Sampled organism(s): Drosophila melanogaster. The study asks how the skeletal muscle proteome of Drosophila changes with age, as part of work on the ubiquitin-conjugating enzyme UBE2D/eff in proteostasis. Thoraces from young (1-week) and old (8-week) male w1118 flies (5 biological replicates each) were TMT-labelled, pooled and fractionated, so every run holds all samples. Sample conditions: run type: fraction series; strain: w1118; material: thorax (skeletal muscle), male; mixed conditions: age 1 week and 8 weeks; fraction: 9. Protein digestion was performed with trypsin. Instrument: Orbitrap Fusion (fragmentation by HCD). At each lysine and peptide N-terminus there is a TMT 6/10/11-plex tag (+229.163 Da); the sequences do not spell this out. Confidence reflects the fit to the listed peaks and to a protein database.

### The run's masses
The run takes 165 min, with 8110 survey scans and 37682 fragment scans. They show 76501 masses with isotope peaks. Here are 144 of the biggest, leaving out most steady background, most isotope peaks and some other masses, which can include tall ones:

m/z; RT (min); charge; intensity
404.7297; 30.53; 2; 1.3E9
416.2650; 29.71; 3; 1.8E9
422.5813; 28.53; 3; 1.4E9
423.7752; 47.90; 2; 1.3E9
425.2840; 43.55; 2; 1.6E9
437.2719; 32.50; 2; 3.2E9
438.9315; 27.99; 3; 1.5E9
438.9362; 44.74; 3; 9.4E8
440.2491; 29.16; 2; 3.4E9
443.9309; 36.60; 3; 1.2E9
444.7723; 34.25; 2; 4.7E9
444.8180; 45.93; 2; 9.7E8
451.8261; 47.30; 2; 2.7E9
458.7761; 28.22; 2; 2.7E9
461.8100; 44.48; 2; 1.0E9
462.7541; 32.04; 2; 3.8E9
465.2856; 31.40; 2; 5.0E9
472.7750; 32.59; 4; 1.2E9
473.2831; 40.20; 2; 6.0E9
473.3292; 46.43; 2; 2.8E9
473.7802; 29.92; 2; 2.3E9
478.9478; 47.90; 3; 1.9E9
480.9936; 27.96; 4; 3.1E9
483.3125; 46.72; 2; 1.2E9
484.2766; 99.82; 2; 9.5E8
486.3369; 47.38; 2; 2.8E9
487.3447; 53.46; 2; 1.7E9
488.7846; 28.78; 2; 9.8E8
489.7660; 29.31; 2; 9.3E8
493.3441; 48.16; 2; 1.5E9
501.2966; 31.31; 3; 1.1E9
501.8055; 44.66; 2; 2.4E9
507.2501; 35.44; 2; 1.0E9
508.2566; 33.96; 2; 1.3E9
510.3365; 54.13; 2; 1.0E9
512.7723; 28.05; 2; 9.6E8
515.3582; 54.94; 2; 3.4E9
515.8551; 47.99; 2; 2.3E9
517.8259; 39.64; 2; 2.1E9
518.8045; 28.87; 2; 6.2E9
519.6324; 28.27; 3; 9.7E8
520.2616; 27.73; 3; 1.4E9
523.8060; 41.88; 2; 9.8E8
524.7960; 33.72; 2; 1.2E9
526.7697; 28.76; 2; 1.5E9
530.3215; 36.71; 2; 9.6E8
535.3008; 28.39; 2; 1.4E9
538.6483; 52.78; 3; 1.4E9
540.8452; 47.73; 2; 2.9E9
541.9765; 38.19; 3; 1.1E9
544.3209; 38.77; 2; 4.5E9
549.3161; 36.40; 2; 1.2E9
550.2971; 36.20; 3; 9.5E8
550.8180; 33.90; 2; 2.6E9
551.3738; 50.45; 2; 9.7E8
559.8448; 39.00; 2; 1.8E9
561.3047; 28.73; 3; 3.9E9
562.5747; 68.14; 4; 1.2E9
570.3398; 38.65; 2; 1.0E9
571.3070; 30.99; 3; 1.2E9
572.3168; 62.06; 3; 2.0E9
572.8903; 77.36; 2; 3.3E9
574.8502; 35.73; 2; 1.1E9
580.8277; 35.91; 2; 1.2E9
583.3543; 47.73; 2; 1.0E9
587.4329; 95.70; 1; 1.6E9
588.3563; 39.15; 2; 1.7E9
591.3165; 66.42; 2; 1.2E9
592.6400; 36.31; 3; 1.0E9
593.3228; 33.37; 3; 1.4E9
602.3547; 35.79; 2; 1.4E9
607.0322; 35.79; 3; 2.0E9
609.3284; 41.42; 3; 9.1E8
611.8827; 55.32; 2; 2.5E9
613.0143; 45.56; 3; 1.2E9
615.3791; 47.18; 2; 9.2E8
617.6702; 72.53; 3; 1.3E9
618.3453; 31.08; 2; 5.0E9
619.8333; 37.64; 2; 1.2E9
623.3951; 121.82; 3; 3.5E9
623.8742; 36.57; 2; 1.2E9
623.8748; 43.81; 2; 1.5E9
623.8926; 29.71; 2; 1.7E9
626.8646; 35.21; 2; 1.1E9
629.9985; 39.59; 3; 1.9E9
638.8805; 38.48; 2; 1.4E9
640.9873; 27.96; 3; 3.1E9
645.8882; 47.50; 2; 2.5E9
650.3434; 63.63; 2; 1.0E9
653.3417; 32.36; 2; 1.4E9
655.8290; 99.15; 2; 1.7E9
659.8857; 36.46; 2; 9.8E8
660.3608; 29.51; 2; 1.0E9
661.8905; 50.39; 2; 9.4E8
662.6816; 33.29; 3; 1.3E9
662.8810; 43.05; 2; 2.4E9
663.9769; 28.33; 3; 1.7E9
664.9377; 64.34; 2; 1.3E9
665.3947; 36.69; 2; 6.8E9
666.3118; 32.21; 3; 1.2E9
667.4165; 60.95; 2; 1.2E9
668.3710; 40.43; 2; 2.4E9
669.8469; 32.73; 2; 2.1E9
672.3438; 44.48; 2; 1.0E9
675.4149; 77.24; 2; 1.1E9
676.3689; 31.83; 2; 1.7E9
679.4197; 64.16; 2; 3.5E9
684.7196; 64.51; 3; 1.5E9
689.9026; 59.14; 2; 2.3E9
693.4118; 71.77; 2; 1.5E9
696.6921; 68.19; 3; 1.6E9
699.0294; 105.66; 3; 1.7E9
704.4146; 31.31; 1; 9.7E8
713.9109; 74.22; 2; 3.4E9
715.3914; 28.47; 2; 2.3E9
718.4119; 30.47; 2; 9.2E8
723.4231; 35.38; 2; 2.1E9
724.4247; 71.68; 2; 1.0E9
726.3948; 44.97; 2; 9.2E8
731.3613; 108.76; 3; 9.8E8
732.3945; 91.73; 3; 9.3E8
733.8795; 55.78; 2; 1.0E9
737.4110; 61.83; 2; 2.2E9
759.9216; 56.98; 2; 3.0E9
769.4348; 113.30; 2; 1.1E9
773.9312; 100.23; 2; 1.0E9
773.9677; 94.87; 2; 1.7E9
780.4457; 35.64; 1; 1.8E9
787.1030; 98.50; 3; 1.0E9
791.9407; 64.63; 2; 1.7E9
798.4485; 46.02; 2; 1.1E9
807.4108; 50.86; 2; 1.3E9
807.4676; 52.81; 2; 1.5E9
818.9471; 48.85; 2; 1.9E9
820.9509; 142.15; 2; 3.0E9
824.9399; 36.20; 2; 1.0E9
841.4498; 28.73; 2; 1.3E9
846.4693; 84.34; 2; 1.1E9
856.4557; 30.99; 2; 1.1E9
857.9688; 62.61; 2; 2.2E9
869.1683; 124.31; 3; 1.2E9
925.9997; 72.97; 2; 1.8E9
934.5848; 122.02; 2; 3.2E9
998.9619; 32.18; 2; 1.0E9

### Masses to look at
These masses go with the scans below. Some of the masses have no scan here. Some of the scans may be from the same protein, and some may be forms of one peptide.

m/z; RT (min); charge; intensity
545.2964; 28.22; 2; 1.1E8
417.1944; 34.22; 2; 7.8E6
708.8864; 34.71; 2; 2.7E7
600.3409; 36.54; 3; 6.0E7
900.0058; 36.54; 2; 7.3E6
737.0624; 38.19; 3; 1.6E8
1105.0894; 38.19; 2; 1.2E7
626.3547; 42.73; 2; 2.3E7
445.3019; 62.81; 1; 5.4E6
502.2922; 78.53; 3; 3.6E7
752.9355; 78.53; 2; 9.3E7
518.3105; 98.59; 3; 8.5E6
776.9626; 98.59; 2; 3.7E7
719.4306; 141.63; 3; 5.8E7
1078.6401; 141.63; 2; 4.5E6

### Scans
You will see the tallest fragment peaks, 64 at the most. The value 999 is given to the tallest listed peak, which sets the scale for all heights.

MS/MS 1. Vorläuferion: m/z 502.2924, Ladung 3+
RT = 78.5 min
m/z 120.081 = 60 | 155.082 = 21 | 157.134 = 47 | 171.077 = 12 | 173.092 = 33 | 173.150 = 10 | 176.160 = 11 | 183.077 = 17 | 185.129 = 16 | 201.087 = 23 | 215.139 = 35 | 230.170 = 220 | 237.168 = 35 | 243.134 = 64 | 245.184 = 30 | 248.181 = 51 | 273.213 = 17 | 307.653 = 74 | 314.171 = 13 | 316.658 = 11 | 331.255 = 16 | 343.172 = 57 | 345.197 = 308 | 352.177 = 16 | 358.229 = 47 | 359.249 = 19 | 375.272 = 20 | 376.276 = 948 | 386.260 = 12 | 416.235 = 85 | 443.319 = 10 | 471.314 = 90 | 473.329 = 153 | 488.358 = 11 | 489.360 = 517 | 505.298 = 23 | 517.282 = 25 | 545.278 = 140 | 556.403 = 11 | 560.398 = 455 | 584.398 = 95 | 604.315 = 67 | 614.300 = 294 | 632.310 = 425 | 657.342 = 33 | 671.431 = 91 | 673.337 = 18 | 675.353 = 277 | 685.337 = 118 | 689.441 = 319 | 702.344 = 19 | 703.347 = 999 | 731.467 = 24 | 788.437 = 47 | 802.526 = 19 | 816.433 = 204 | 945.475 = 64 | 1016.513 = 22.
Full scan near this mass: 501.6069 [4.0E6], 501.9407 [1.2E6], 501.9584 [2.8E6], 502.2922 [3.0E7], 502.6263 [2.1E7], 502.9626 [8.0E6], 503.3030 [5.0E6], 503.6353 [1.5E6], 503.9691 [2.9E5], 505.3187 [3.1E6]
Candidate peptides:
1. IQEDTEALK [95%]
Protein: Muscle-specific protein 300 kDa (Msp300, M9MRD1)
Matched peaks: 157.134 is int. AL-CO, 173.092 is int. EA-CO, 183.077 is int. EA-H2O, 185.129 is int. AL, 201.087 is int. EA, 230.170 is cleaved tag, 245.184 is y(2)^2, 314.171 is int. EAL, 359.249 is y(1)-NH3, 376.276 is y(1), 443.319 is a(2), 471.314 is b(2), 489.360 is y(2), 560.398 is y(3), 671.431 is y(4)-H2O, 689.441 is y(4), 788.437 is a(5), 816.433 is b(5), 945.475 is b(6), 1016.513 is b(7)

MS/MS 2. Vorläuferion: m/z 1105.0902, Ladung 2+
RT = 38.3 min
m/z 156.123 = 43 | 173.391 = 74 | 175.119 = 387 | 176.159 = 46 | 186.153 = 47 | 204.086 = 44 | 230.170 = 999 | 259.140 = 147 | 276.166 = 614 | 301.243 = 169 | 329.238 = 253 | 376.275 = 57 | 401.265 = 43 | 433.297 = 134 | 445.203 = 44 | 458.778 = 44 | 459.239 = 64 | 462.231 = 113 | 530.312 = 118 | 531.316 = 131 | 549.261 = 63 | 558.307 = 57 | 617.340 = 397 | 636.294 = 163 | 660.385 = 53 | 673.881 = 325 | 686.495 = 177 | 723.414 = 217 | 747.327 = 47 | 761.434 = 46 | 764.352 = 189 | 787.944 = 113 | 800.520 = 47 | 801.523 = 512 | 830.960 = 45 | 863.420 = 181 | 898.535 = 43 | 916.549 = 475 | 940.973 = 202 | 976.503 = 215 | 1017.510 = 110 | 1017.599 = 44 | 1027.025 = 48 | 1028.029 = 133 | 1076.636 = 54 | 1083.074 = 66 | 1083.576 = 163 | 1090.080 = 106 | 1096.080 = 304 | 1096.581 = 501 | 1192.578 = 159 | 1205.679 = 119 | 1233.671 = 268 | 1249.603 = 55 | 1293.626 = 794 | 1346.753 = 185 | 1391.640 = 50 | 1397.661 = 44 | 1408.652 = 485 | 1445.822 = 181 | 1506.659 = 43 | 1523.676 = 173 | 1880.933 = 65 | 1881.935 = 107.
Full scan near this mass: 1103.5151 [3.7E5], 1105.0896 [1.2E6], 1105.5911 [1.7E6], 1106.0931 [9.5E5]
Candidate peptides:
1. VKDDTSELVQSSGETR [99%]
Protein: Muscle-specific protein 300 kDa (Msp300, M9MRD1)
Matched peaks: 175.119 is y(1), 230.170 is cleaved tag, 259.140 is y(2)-NH3, 276.166 is y(2), 301.243 is a(1), 329.238 is b(1), 445.203 is y(4)-NH3, 462.231 is y(4), 549.261 is y(5), 636.294 is y(6), 673.881 is b(8)^2, 686.495 is b(2), 723.414 is b(9)^2, 747.327 is y(7)-NH3, 764.352 is y(7), 801.523 is b(3), 830.960 is b(11)^2, 863.420 is y(8), 898.535 is b(4)-H2O, 916.549 is b(4), 940.973 is y(15)^2, 976.503 is y(9), 1017.599 is b(5), 1096.080 is parent-H2O^2, 1096.581 is parent-NH3^2, 1192.578 is y(11), 1205.679 is a(7), 1233.671 is b(7), 1293.626 is y(12), 1346.753 is b(8), 1408.652 is y(13), 1445.822 is b(9), 1506.659 is y(14)-NH3, 1523.676 is y(14), 1880.933 is y(15), 1881.935 is y(15) M+1

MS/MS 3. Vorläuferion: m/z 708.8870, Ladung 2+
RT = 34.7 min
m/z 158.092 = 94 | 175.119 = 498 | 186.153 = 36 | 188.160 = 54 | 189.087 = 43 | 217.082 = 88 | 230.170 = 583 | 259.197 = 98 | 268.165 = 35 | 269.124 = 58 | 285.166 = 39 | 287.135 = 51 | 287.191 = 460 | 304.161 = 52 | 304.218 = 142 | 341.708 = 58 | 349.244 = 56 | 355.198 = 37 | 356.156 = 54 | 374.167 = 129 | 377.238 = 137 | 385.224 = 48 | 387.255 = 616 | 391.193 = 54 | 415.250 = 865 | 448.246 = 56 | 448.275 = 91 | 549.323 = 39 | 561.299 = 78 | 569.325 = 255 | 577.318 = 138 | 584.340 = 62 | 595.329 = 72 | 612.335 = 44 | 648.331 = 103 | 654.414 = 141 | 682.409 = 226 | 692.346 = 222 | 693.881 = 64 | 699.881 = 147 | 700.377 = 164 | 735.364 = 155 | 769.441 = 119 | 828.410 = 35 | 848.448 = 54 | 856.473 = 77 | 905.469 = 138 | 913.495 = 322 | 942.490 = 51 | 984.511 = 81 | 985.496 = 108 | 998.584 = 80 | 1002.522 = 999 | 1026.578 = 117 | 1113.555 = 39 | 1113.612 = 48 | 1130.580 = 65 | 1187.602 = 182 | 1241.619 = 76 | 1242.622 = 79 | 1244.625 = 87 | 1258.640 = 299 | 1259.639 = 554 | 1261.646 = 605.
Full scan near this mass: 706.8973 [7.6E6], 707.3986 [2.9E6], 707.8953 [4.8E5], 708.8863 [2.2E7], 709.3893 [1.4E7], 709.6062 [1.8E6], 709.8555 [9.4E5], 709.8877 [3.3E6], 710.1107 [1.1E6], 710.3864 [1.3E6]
Candidate peptides:
1. GQPGLSSGLSER [99%]
Protein: Muscle-specific protein 300 kDa (Msp300, M9MRD1)
Matched peaks: 158.092 is y(1)-NH3, 175.119 is y(1), 189.087 is int. SE-CO, 217.082 is int. SE, 230.170 is cleaved tag, 259.197 is a(1), 268.165 is int. PGL, 287.135 is y(2)-NH3, 287.191 is b(1), 304.161 is y(2), 355.198 is int. PGLS, 374.167 is y(3)-NH3, 387.255 is a(2), 391.193 is y(3), 415.250 is b(2), 561.299 is y(5), 569.325 is b(4), 648.331 is y(6), 654.414 is a(5), 682.409 is b(5), 699.881 is parent-H2O^2, 700.377 is parent-NH3^2, 735.364 is y(7), 769.441 is b(6), 848.448 is y(8), 856.473 is b(7), 905.469 is y(9), 913.495 is b(8), 984.511 is y(10)-H2O, 985.496 is y(10)-NH3, 998.584 is a(9), 1002.522 is y(10), 1026.578 is b(9), 1113.555 is y(11)-NH3, 1113.612 is b(10), 1130.580 is y(11)

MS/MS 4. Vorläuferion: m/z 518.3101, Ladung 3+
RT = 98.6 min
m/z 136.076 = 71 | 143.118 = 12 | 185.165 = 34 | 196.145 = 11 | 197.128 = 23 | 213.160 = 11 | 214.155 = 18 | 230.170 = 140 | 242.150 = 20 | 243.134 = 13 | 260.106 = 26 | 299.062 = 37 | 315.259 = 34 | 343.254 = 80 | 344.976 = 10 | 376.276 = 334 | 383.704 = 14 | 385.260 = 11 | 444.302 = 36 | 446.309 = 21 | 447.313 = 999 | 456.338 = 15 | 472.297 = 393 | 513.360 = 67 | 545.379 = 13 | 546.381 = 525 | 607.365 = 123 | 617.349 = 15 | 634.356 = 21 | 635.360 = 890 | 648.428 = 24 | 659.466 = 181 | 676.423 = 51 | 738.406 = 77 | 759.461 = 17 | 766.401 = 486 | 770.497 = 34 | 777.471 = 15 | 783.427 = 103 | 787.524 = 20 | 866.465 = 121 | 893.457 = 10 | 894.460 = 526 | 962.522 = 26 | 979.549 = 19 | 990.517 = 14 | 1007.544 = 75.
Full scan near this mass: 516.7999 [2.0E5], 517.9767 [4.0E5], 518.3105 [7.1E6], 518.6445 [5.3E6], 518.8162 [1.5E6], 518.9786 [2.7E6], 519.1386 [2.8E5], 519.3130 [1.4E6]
Candidate peptides:
1. LEYMQLVAK [99%]
Protein: Muscle-specific protein 300 kDa (Msp300, M9MRD1)
Matched peaks: 136.076 is Imm-Y, 185.165 is int. LV-CO, 213.160 is int. LV, 214.155 is int. QL-CO, 230.170 is cleaved tag, 242.150 is int. QL, 260.106 is int. MQ, 315.259 is a(1), 343.254 is b(1), 376.276 is y(1), 444.302 is a(2), 447.313 is y(2), 472.297 is b(2), 546.381 is y(3), 607.365 is a(3), 617.349 is b(3)-H2O, 635.360 is b(3), 659.466 is y(4), 738.406 is a(4), 766.401 is b(4), 770.497 is y(5)-NH3, 787.524 is y(5), 866.465 is a(5), 894.460 is b(5), 979.549 is a(6), 990.517 is b(6)-NH3, 1007.544 is b(6)

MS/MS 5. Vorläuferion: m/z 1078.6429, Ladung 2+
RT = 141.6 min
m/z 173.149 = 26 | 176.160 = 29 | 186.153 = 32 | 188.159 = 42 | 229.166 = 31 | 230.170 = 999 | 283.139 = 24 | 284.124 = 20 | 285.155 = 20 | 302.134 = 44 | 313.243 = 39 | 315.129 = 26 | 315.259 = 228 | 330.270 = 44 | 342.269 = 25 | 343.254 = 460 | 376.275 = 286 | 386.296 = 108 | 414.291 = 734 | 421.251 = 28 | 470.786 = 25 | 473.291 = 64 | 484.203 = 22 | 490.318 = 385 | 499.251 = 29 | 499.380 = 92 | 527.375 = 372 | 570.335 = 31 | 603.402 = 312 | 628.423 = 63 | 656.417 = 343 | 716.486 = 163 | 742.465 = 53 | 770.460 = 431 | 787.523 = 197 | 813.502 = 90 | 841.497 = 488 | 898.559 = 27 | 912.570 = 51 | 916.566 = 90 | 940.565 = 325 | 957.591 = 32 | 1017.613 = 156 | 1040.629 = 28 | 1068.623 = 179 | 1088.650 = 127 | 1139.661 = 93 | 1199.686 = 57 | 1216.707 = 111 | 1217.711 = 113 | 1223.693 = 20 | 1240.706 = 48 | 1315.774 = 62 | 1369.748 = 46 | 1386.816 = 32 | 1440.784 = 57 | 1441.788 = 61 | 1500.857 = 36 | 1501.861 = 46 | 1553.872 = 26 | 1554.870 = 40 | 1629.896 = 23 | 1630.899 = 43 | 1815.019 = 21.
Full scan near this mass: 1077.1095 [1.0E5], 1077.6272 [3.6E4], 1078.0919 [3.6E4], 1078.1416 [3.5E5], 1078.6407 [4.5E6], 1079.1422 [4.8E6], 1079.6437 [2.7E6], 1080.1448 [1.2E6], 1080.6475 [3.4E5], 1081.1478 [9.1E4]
Candidate peptides:
1. LAIENAVQATEALLNK [99%]
Protein: Muscle-specific protein 300 kDa (Msp300, M9MRD1)
Matched peaks: 230.170 is cleaved tag, 284.124 is int. ATE-H2O, 285.155 is int. NAV, 302.134 is int. ATE, 315.129 is int. ENA, 315.259 is a(1), 343.254 is b(1), 376.275 is y(1), 386.296 is a(2), 414.291 is b(2), 473.291 is y(2)-NH3, 490.318 is y(2), 499.380 is a(3), 527.375 is b(3), 603.402 is y(3), 628.423 is a(4), 656.417 is b(4), 716.486 is y(4), 742.465 is a(5), 770.460 is b(5), 787.523 is y(5), 813.502 is a(6), 841.497 is b(6), 898.559 is y(6)-H2O, 912.570 is a(7), 916.566 is y(6), 940.565 is b(7), 1017.613 is y(7), 1040.629 is a(8), 1068.623 is b(8), 1088.650 is y(8), 1139.661 is b(9), 1199.686 is y(9)-NH3, 1216.707 is y(9), 1217.711 is y(9) M+1, 1240.706 is b(10), 1315.774 is y(10), 1369.748 is b(11), 1386.816 is y(11), 1440.784 is b(12), 1441.788 is b(12) M+1, 1500.857 is y(12), 1501.861 is y(12) M+1, 1553.872 is b(13), 1554.870 is b(13) M+1, 1629.896 is y(13), 1630.899 is y(13) M+1

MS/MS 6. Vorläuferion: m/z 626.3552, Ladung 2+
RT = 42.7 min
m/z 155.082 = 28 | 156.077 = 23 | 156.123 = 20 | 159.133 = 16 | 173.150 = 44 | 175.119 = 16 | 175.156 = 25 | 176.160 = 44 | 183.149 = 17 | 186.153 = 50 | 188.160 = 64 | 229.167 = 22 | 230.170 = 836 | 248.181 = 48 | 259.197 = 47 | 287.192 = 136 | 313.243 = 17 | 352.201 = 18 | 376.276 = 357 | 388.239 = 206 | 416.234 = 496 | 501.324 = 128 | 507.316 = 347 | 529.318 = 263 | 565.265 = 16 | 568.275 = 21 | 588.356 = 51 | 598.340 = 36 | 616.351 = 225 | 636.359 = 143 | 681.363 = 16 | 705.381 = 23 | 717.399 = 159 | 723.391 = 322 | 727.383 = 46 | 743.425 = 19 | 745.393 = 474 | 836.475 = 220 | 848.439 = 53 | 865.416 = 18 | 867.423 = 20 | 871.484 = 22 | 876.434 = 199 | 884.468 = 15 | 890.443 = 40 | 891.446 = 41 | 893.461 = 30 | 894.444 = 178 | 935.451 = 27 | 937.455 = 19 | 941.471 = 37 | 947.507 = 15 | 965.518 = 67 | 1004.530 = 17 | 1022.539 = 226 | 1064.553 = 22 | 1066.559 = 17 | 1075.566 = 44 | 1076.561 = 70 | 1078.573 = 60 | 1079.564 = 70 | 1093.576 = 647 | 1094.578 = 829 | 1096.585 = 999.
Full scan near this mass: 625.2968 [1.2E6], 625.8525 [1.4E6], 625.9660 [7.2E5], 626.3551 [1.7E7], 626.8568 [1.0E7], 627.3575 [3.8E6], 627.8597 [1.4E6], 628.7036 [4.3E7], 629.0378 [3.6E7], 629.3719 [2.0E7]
Candidate peptides:
1. GELSEMK [99%]
Protein: Muscle-specific protein 300 kDa (Msp300, M9MRD1)
Matched peaks: 230.170 is cleaved tag, 259.197 is a(1), 287.192 is b(1), 376.276 is y(1), 388.239 is a(2), 416.234 is b(2), 501.324 is a(3), 507.316 is y(2), 529.318 is b(3), 588.356 is a(4), 598.340 is b(4)-H2O, 616.351 is b(4), 636.359 is y(3), 705.381 is y(4)-H2O, 717.399 is a(5), 723.391 is y(4), 727.383 is b(5)-H2O, 745.393 is b(5), 836.475 is y(5), 848.439 is a(6), 876.434 is b(6), 947.507 is y(6)-H2O, 965.518 is y(6)

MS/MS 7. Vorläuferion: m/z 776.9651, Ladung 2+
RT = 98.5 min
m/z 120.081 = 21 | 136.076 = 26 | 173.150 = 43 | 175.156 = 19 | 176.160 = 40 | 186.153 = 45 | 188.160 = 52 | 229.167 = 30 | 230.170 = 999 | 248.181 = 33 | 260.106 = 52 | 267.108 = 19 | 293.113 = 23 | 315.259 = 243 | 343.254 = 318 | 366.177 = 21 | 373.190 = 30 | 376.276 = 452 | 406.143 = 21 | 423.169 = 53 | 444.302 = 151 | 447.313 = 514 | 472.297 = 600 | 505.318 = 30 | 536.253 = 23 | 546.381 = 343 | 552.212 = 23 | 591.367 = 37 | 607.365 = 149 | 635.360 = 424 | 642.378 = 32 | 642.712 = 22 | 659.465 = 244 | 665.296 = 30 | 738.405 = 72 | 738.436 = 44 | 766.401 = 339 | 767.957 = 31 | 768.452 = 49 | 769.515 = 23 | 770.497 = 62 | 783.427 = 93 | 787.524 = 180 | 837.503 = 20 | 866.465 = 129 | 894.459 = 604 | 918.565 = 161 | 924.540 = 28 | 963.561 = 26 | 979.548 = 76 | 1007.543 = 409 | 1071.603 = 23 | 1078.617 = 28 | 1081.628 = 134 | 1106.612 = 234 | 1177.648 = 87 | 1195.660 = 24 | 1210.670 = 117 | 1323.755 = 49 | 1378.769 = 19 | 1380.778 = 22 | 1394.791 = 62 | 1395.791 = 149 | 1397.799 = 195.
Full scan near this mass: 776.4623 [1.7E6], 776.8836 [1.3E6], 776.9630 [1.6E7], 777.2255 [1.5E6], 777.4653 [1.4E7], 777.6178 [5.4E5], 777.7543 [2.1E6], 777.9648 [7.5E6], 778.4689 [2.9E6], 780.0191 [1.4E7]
Same neutral mass as scan 4, at another charge and at about the same time. Shared peaks include that scan's b(4), b(5), b(6), y(1), y(2), y(3), y(4) and y(5).
Candidate peptides:
1. LEYMQLVAK [99%]
Protein: Muscle-specific protein 300 kDa (Msp300, M9MRD1)
Matched peaks: 136.076 is Imm-Y, 230.170 is cleaved tag, 260.106 is int. MQ, 293.113 is int. EY, 315.259 is a(1), 343.254 is b(1), 373.190 is int. MQL, 376.276 is y(1), 423.169 is int. YMQ, 444.302 is a(2), 447.313 is y(2), 472.297 is b(2), 536.253 is int. YMQL, 546.381 is y(3), 552.212 is int. EYMQ, 607.365 is a(3), 635.360 is b(3), 659.465 is y(4), 738.405 is a(4), 766.401 is b(4), 767.957 is parent-H2O^2, 768.452 is parent-NH3^2, 770.497 is y(5)-NH3, 787.524 is y(5), 866.465 is a(5), 894.459 is b(5), 918.565 is y(6), 979.548 is a(6), 1007.543 is b(6), 1078.617 is a(7), 1081.628 is y(7), 1106.612 is b(7), 1177.648 is b(8), 1210.670 is y(8)

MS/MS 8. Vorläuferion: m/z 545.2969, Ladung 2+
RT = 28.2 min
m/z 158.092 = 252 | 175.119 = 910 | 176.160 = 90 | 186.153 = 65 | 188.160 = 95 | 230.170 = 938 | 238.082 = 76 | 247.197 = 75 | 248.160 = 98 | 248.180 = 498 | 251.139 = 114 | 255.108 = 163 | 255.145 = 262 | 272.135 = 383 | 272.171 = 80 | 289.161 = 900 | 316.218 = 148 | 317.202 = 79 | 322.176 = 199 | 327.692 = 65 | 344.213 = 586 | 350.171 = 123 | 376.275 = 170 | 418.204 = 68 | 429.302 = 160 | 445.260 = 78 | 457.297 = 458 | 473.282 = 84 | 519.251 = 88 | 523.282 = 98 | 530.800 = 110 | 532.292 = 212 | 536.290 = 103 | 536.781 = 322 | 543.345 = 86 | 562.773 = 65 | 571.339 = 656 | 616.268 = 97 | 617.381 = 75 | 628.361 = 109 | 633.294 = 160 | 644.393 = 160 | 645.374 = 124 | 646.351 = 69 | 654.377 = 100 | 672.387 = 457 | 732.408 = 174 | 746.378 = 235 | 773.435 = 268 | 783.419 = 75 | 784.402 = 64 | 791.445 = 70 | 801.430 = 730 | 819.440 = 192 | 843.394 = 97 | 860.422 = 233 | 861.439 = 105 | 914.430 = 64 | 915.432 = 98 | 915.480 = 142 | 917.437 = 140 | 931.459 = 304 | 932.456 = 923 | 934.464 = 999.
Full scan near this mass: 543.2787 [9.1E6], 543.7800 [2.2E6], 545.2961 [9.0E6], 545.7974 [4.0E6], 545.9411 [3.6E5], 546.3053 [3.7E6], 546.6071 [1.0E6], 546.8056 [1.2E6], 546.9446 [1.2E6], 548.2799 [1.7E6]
Candidate peptides:
1. NLNTENR [99%]
Protein: Muscle-specific protein 300 kDa (Msp300, M9MRD1)
Matched peaks: 158.092 is y(1)-NH3, 175.119 is y(1), 230.170 is cleaved tag, 272.135 is y(2)-NH3, 289.161 is y(2), 316.218 is a(1), 344.213 is b(1), 418.204 is y(3), 429.302 is a(2), 457.297 is b(2), 519.251 is y(4), 536.290 is parent-H2O^2, 536.781 is parent-NH3^2, 543.345 is a(3), 571.339 is b(3), 616.268 is y(5)-NH3, 633.294 is y(5), 644.393 is a(4), 654.377 is b(4)-H2O, 672.387 is b(4), 746.378 is y(6), 773.435 is a(5), 783.419 is b(5)-H2O, 784.402 is b(5)-NH3, 801.430 is b(5), 915.480 is b(6)

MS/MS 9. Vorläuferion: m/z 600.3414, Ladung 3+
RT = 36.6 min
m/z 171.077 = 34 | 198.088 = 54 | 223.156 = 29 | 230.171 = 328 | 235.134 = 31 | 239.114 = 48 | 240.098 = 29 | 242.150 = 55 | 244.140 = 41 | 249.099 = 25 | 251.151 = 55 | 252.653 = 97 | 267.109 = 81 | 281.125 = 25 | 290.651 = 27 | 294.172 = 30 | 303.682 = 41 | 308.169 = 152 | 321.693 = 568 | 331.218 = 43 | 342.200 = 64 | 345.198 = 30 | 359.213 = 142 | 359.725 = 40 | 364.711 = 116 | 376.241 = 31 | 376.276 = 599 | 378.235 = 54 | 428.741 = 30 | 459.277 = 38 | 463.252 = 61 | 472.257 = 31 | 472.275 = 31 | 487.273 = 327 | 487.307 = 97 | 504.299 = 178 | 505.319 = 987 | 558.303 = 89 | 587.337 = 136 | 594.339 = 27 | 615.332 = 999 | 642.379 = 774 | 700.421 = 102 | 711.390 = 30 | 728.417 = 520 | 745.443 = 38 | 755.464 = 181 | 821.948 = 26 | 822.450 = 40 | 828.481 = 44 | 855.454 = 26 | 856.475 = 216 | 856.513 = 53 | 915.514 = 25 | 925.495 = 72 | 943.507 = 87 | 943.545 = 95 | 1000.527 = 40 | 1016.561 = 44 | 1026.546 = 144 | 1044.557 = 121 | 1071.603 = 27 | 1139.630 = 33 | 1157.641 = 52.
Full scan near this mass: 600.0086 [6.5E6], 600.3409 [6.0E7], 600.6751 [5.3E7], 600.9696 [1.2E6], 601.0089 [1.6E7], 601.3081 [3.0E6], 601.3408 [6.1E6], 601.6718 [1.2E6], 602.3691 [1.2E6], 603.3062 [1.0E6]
Candidate peptides:
1. EQQLQSTLHEK [99%]
Protein: Muscle-specific protein 300 kDa (Msp300, M9MRD1)
Matched peaks: 223.156 is int. LH-CO, 230.171 is cleaved tag, 239.114 is int. HE-CO, 242.150 is int. QL, 249.099 is int. HE-H2O, 251.151 is int. LH, 267.109 is int. HE, 321.693 is y(3)^2, 331.218 is a(1), 359.213 is b(1), 376.276 is y(1), 378.235 is y(4)^2, 459.277 is a(2), 472.275 is y(6)^2, 487.273 is b(2), 487.307 is y(2)-H2O, 505.319 is y(2), 587.337 is a(3), 594.339 is parent-H2O^3, 615.332 is b(3), 642.379 is y(3), 700.421 is a(4), 711.390 is b(4)-NH3, 728.417 is b(4), 755.464 is y(4), 828.481 is a(5), 856.475 is b(5), 856.513 is y(5), 915.514 is a(6), 925.495 is b(6)-H2O, 943.507 is b(6), 943.545 is y(6), 1016.561 is a(7), 1026.546 is b(7)-H2O, 1044.557 is b(7), 1071.603 is y(7), 1139.630 is b(8)-H2O, 1157.641 is b(8)

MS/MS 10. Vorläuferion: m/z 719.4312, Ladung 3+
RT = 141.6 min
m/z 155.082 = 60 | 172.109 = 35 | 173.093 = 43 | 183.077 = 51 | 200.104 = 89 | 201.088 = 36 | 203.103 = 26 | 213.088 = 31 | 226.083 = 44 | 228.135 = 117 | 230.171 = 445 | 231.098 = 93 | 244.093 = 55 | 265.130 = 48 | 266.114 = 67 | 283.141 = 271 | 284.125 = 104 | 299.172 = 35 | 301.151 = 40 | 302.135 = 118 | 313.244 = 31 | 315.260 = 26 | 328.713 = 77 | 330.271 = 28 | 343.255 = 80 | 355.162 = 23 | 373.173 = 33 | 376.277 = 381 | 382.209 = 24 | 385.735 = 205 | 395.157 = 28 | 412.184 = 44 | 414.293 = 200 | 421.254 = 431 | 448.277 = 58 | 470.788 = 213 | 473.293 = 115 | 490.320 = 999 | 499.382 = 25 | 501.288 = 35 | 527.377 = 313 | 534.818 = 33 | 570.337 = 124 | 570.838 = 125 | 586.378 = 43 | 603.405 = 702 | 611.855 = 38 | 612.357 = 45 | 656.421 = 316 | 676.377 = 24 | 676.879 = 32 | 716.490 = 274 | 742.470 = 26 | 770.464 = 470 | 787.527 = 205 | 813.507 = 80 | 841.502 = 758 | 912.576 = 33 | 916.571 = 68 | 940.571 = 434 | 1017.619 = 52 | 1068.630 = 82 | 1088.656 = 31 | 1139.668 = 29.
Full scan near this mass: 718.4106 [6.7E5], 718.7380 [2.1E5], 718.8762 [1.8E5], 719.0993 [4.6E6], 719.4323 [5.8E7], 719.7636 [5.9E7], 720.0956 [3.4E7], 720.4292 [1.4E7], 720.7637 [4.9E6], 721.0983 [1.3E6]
Same neutral mass as scan 5, in a different charge state and at about the same time. Shared peaks include scan 5's y(1), y(2), y(3), y(4), y(5), y(6), y(7) and y(8).
Candidate peptides:
1. LAIENAVQATEALLNK [99%]
Protein: Muscle-specific protein 300 kDa (Msp300, M9MRD1)
Matched peaks: 155.082 is int. AT-H2O, 172.109 is int. QA-CO, 173.093 is int. AT, 183.077 is int. EA-H2O, 200.104 is int. QA, 201.088 is int. EA, 203.103 is int. TE-CO, 213.088 is int. TE-H2O, 226.083 is int. EN-H2O, 228.135 is int. VQ, 230.171 is cleaved tag, 231.098 is int. TE, 244.093 is int. EN, 283.141 is int. QAT-H2O, 284.125 is int. ATE-H2O, 299.172 is int. AVQ, 301.151 is int. QAT, 302.135 is int. ATE, 315.260 is a(1), 343.255 is b(1), 373.173 is int. ATEA, 376.277 is y(1), 414.293 is b(2), 473.293 is y(2)-NH3, 490.320 is y(2), 499.382 is a(3), 527.377 is b(3), 586.378 is y(3)-NH3, 603.405 is y(3), 656.421 is b(4), 716.490 is y(4), 742.470 is a(5), 770.464 is b(5), 787.527 is y(5), 813.507 is a(6), 841.502 is b(6), 912.576 is a(7), 916.571 is y(6), 940.571 is b(7), 1017.619 is y(7), 1068.630 is b(8), 1088.656 is y(8), 1139.668 is b(9)

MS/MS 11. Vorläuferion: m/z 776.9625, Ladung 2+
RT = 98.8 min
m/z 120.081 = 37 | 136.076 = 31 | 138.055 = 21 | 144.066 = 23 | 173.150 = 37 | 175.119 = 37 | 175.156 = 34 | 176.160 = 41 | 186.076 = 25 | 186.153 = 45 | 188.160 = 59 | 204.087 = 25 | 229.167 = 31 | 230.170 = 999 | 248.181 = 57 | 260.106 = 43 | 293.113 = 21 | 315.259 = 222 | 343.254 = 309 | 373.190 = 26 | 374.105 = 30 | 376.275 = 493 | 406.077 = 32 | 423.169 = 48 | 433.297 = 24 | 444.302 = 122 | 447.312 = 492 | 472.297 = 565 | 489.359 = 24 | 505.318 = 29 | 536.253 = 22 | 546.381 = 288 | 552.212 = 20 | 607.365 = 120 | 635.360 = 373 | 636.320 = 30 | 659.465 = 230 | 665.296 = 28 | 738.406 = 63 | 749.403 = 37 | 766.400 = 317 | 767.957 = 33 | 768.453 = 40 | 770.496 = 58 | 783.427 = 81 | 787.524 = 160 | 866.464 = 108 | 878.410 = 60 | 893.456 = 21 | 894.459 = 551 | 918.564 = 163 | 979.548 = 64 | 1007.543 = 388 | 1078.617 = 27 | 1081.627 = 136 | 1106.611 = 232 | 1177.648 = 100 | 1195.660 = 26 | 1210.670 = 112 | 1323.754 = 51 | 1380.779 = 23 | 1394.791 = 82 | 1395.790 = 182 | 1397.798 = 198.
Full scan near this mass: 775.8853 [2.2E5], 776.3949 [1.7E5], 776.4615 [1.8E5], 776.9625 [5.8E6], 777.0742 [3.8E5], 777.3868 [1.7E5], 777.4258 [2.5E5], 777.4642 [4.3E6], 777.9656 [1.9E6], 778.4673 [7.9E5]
The same neutral mass as scan 4, in a different charge state and at about the same time. Shared peaks include that scan's b(4), b(5), b(6), y(1), y(2), y(3), y(4) and y(5).
Candidate peptides:
1. LEYMQLVAK [99%]
Protein: Muscle-specific protein 300 kDa (Msp300, M9MRD1)
Matched peaks: 136.076 is Imm-Y, 230.170 is cleaved tag, 260.106 is int. MQ, 293.113 is int. EY, 315.259 is a(1), 343.254 is b(1), 373.190 is int. MQL, 376.275 is y(1), 423.169 is int. YMQ, 444.302 is a(2), 447.312 is y(2), 472.297 is b(2), 536.253 is int. YMQL, 546.381 is y(3), 552.212 is int. EYMQ, 607.365 is a(3), 635.360 is b(3), 659.465 is y(4), 738.406 is a(4), 766.400 is b(4), 767.957 is parent-H2O^2, 768.453 is parent-NH3^2, 770.496 is y(5)-NH3, 787.524 is y(5), 866.464 is a(5), 894.459 is b(5), 918.564 is y(6), 979.548 is a(6), 1007.543 is b(6), 1078.617 is a(7), 1081.627 is y(7), 1106.611 is b(7), 1177.648 is b(8), 1210.670 is y(8)

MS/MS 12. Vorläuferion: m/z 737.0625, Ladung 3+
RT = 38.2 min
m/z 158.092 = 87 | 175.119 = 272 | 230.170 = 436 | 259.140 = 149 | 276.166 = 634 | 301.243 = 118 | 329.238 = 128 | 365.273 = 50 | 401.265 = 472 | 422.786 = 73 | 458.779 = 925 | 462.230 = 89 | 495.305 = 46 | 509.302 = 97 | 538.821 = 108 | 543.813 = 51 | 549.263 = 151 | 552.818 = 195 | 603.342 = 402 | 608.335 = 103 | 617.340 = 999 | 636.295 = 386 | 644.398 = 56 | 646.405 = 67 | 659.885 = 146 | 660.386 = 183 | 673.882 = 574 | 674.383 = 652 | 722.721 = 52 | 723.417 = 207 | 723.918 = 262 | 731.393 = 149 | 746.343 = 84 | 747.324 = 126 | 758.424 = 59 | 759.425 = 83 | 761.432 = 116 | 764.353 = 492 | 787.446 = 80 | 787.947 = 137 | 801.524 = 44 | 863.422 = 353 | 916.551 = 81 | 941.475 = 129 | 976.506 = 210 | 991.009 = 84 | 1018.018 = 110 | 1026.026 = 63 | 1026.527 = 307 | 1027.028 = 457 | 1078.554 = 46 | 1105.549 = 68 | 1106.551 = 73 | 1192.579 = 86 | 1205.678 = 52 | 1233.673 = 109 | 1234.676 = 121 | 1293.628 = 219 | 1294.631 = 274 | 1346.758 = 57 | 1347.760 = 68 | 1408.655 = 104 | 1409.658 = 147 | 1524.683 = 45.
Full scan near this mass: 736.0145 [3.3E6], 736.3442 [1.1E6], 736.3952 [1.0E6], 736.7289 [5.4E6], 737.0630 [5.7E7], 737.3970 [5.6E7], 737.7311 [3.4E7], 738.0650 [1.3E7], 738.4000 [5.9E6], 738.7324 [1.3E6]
The same neutral mass as scan 2, at another charge and at about the same time. Recurring here: that scan's y(5), y(6), y(7), y(8), y(9), y(11), y(12) and y(13).
Candidate peptides:
1. VKDDTSELVQSSGETR [99%]
Protein: Muscle-specific protein 300 kDa (Msp300, M9MRD1)
Matched peaks: 158.092 is y(1)-NH3, 175.119 is y(1), 230.170 is cleaved tag, 259.140 is y(2)-NH3, 276.166 is y(2), 301.243 is a(1), 329.238 is b(1), 401.265 is b(3)^2, 458.779 is b(4)^2, 462.230 is y(4), 509.302 is b(5)^2, 543.813 is b(6)-H2O^2, 549.263 is y(5), 552.818 is b(6)^2, 608.335 is b(7)-H2O^2, 617.340 is b(7)^2, 636.295 is y(6), 673.882 is b(8)^2, 674.383 is b(8)^2 M+1, 723.417 is b(9)^2, 723.918 is b(9)^2 M+1, 731.393 is parent-NH3^3, 746.343 is y(7)-H2O, 747.324 is y(7)-NH3, 764.353 is y(7), 787.446 is b(10)^2, 787.947 is b(10)^2 M+1, 801.524 is b(3), 863.422 is y(8), 916.551 is b(4), 976.506 is y(9), 1105.549 is y(10), 1106.551 is y(10) M+1, 1192.579 is y(11), 1205.678 is a(7), 1233.673 is b(7), 1234.676 is b(7) M+1, 1293.628 is y(12), 1294.631 is y(12) M+1, 1346.758 is b(8), 1347.760 is b(8) M+1, 1408.655 is y(13), 1409.658 is y(13) M+1

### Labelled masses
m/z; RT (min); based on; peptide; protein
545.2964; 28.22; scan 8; NLNTENR; Msp300
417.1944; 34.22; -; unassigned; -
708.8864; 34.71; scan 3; GQPGLSSGLSER; Msp300
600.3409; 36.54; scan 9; EQQLQSTLHEK; Msp300
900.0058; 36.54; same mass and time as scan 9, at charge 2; EQQLQSTLHEK; Msp300
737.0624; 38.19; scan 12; VKDDTSELVQSSGETR; Msp300
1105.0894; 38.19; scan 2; VKDDTSELVQSSGETR; Msp300
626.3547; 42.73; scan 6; GELSEMK; Msp300
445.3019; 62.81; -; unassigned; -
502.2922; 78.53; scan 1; IQEDTEALK; Msp300
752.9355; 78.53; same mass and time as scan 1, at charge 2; IQEDTEALK; Msp300
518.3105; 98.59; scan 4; LEYMQLVAK; Msp300
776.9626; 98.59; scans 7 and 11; LEYMQLVAK; Msp300
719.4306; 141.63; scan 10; LAIENAVQATEALLNK; Msp300
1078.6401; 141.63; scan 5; LAIENAVQATEALLNK; Msp300

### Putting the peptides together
- Scans 1, 2, 3, 4, 5, 6, 7, 8, 9, 10, 11 and 12: 8 peptides of Muscle-specific protein 300 kDa (Msp300, M9MRD1). These scans cover residues 3989-3999, 4451-4466, 5173-5188, 5501-5512, 5869-5877, 6351-6357, 7008-7014 and 7559-7567 of its 12345 residues.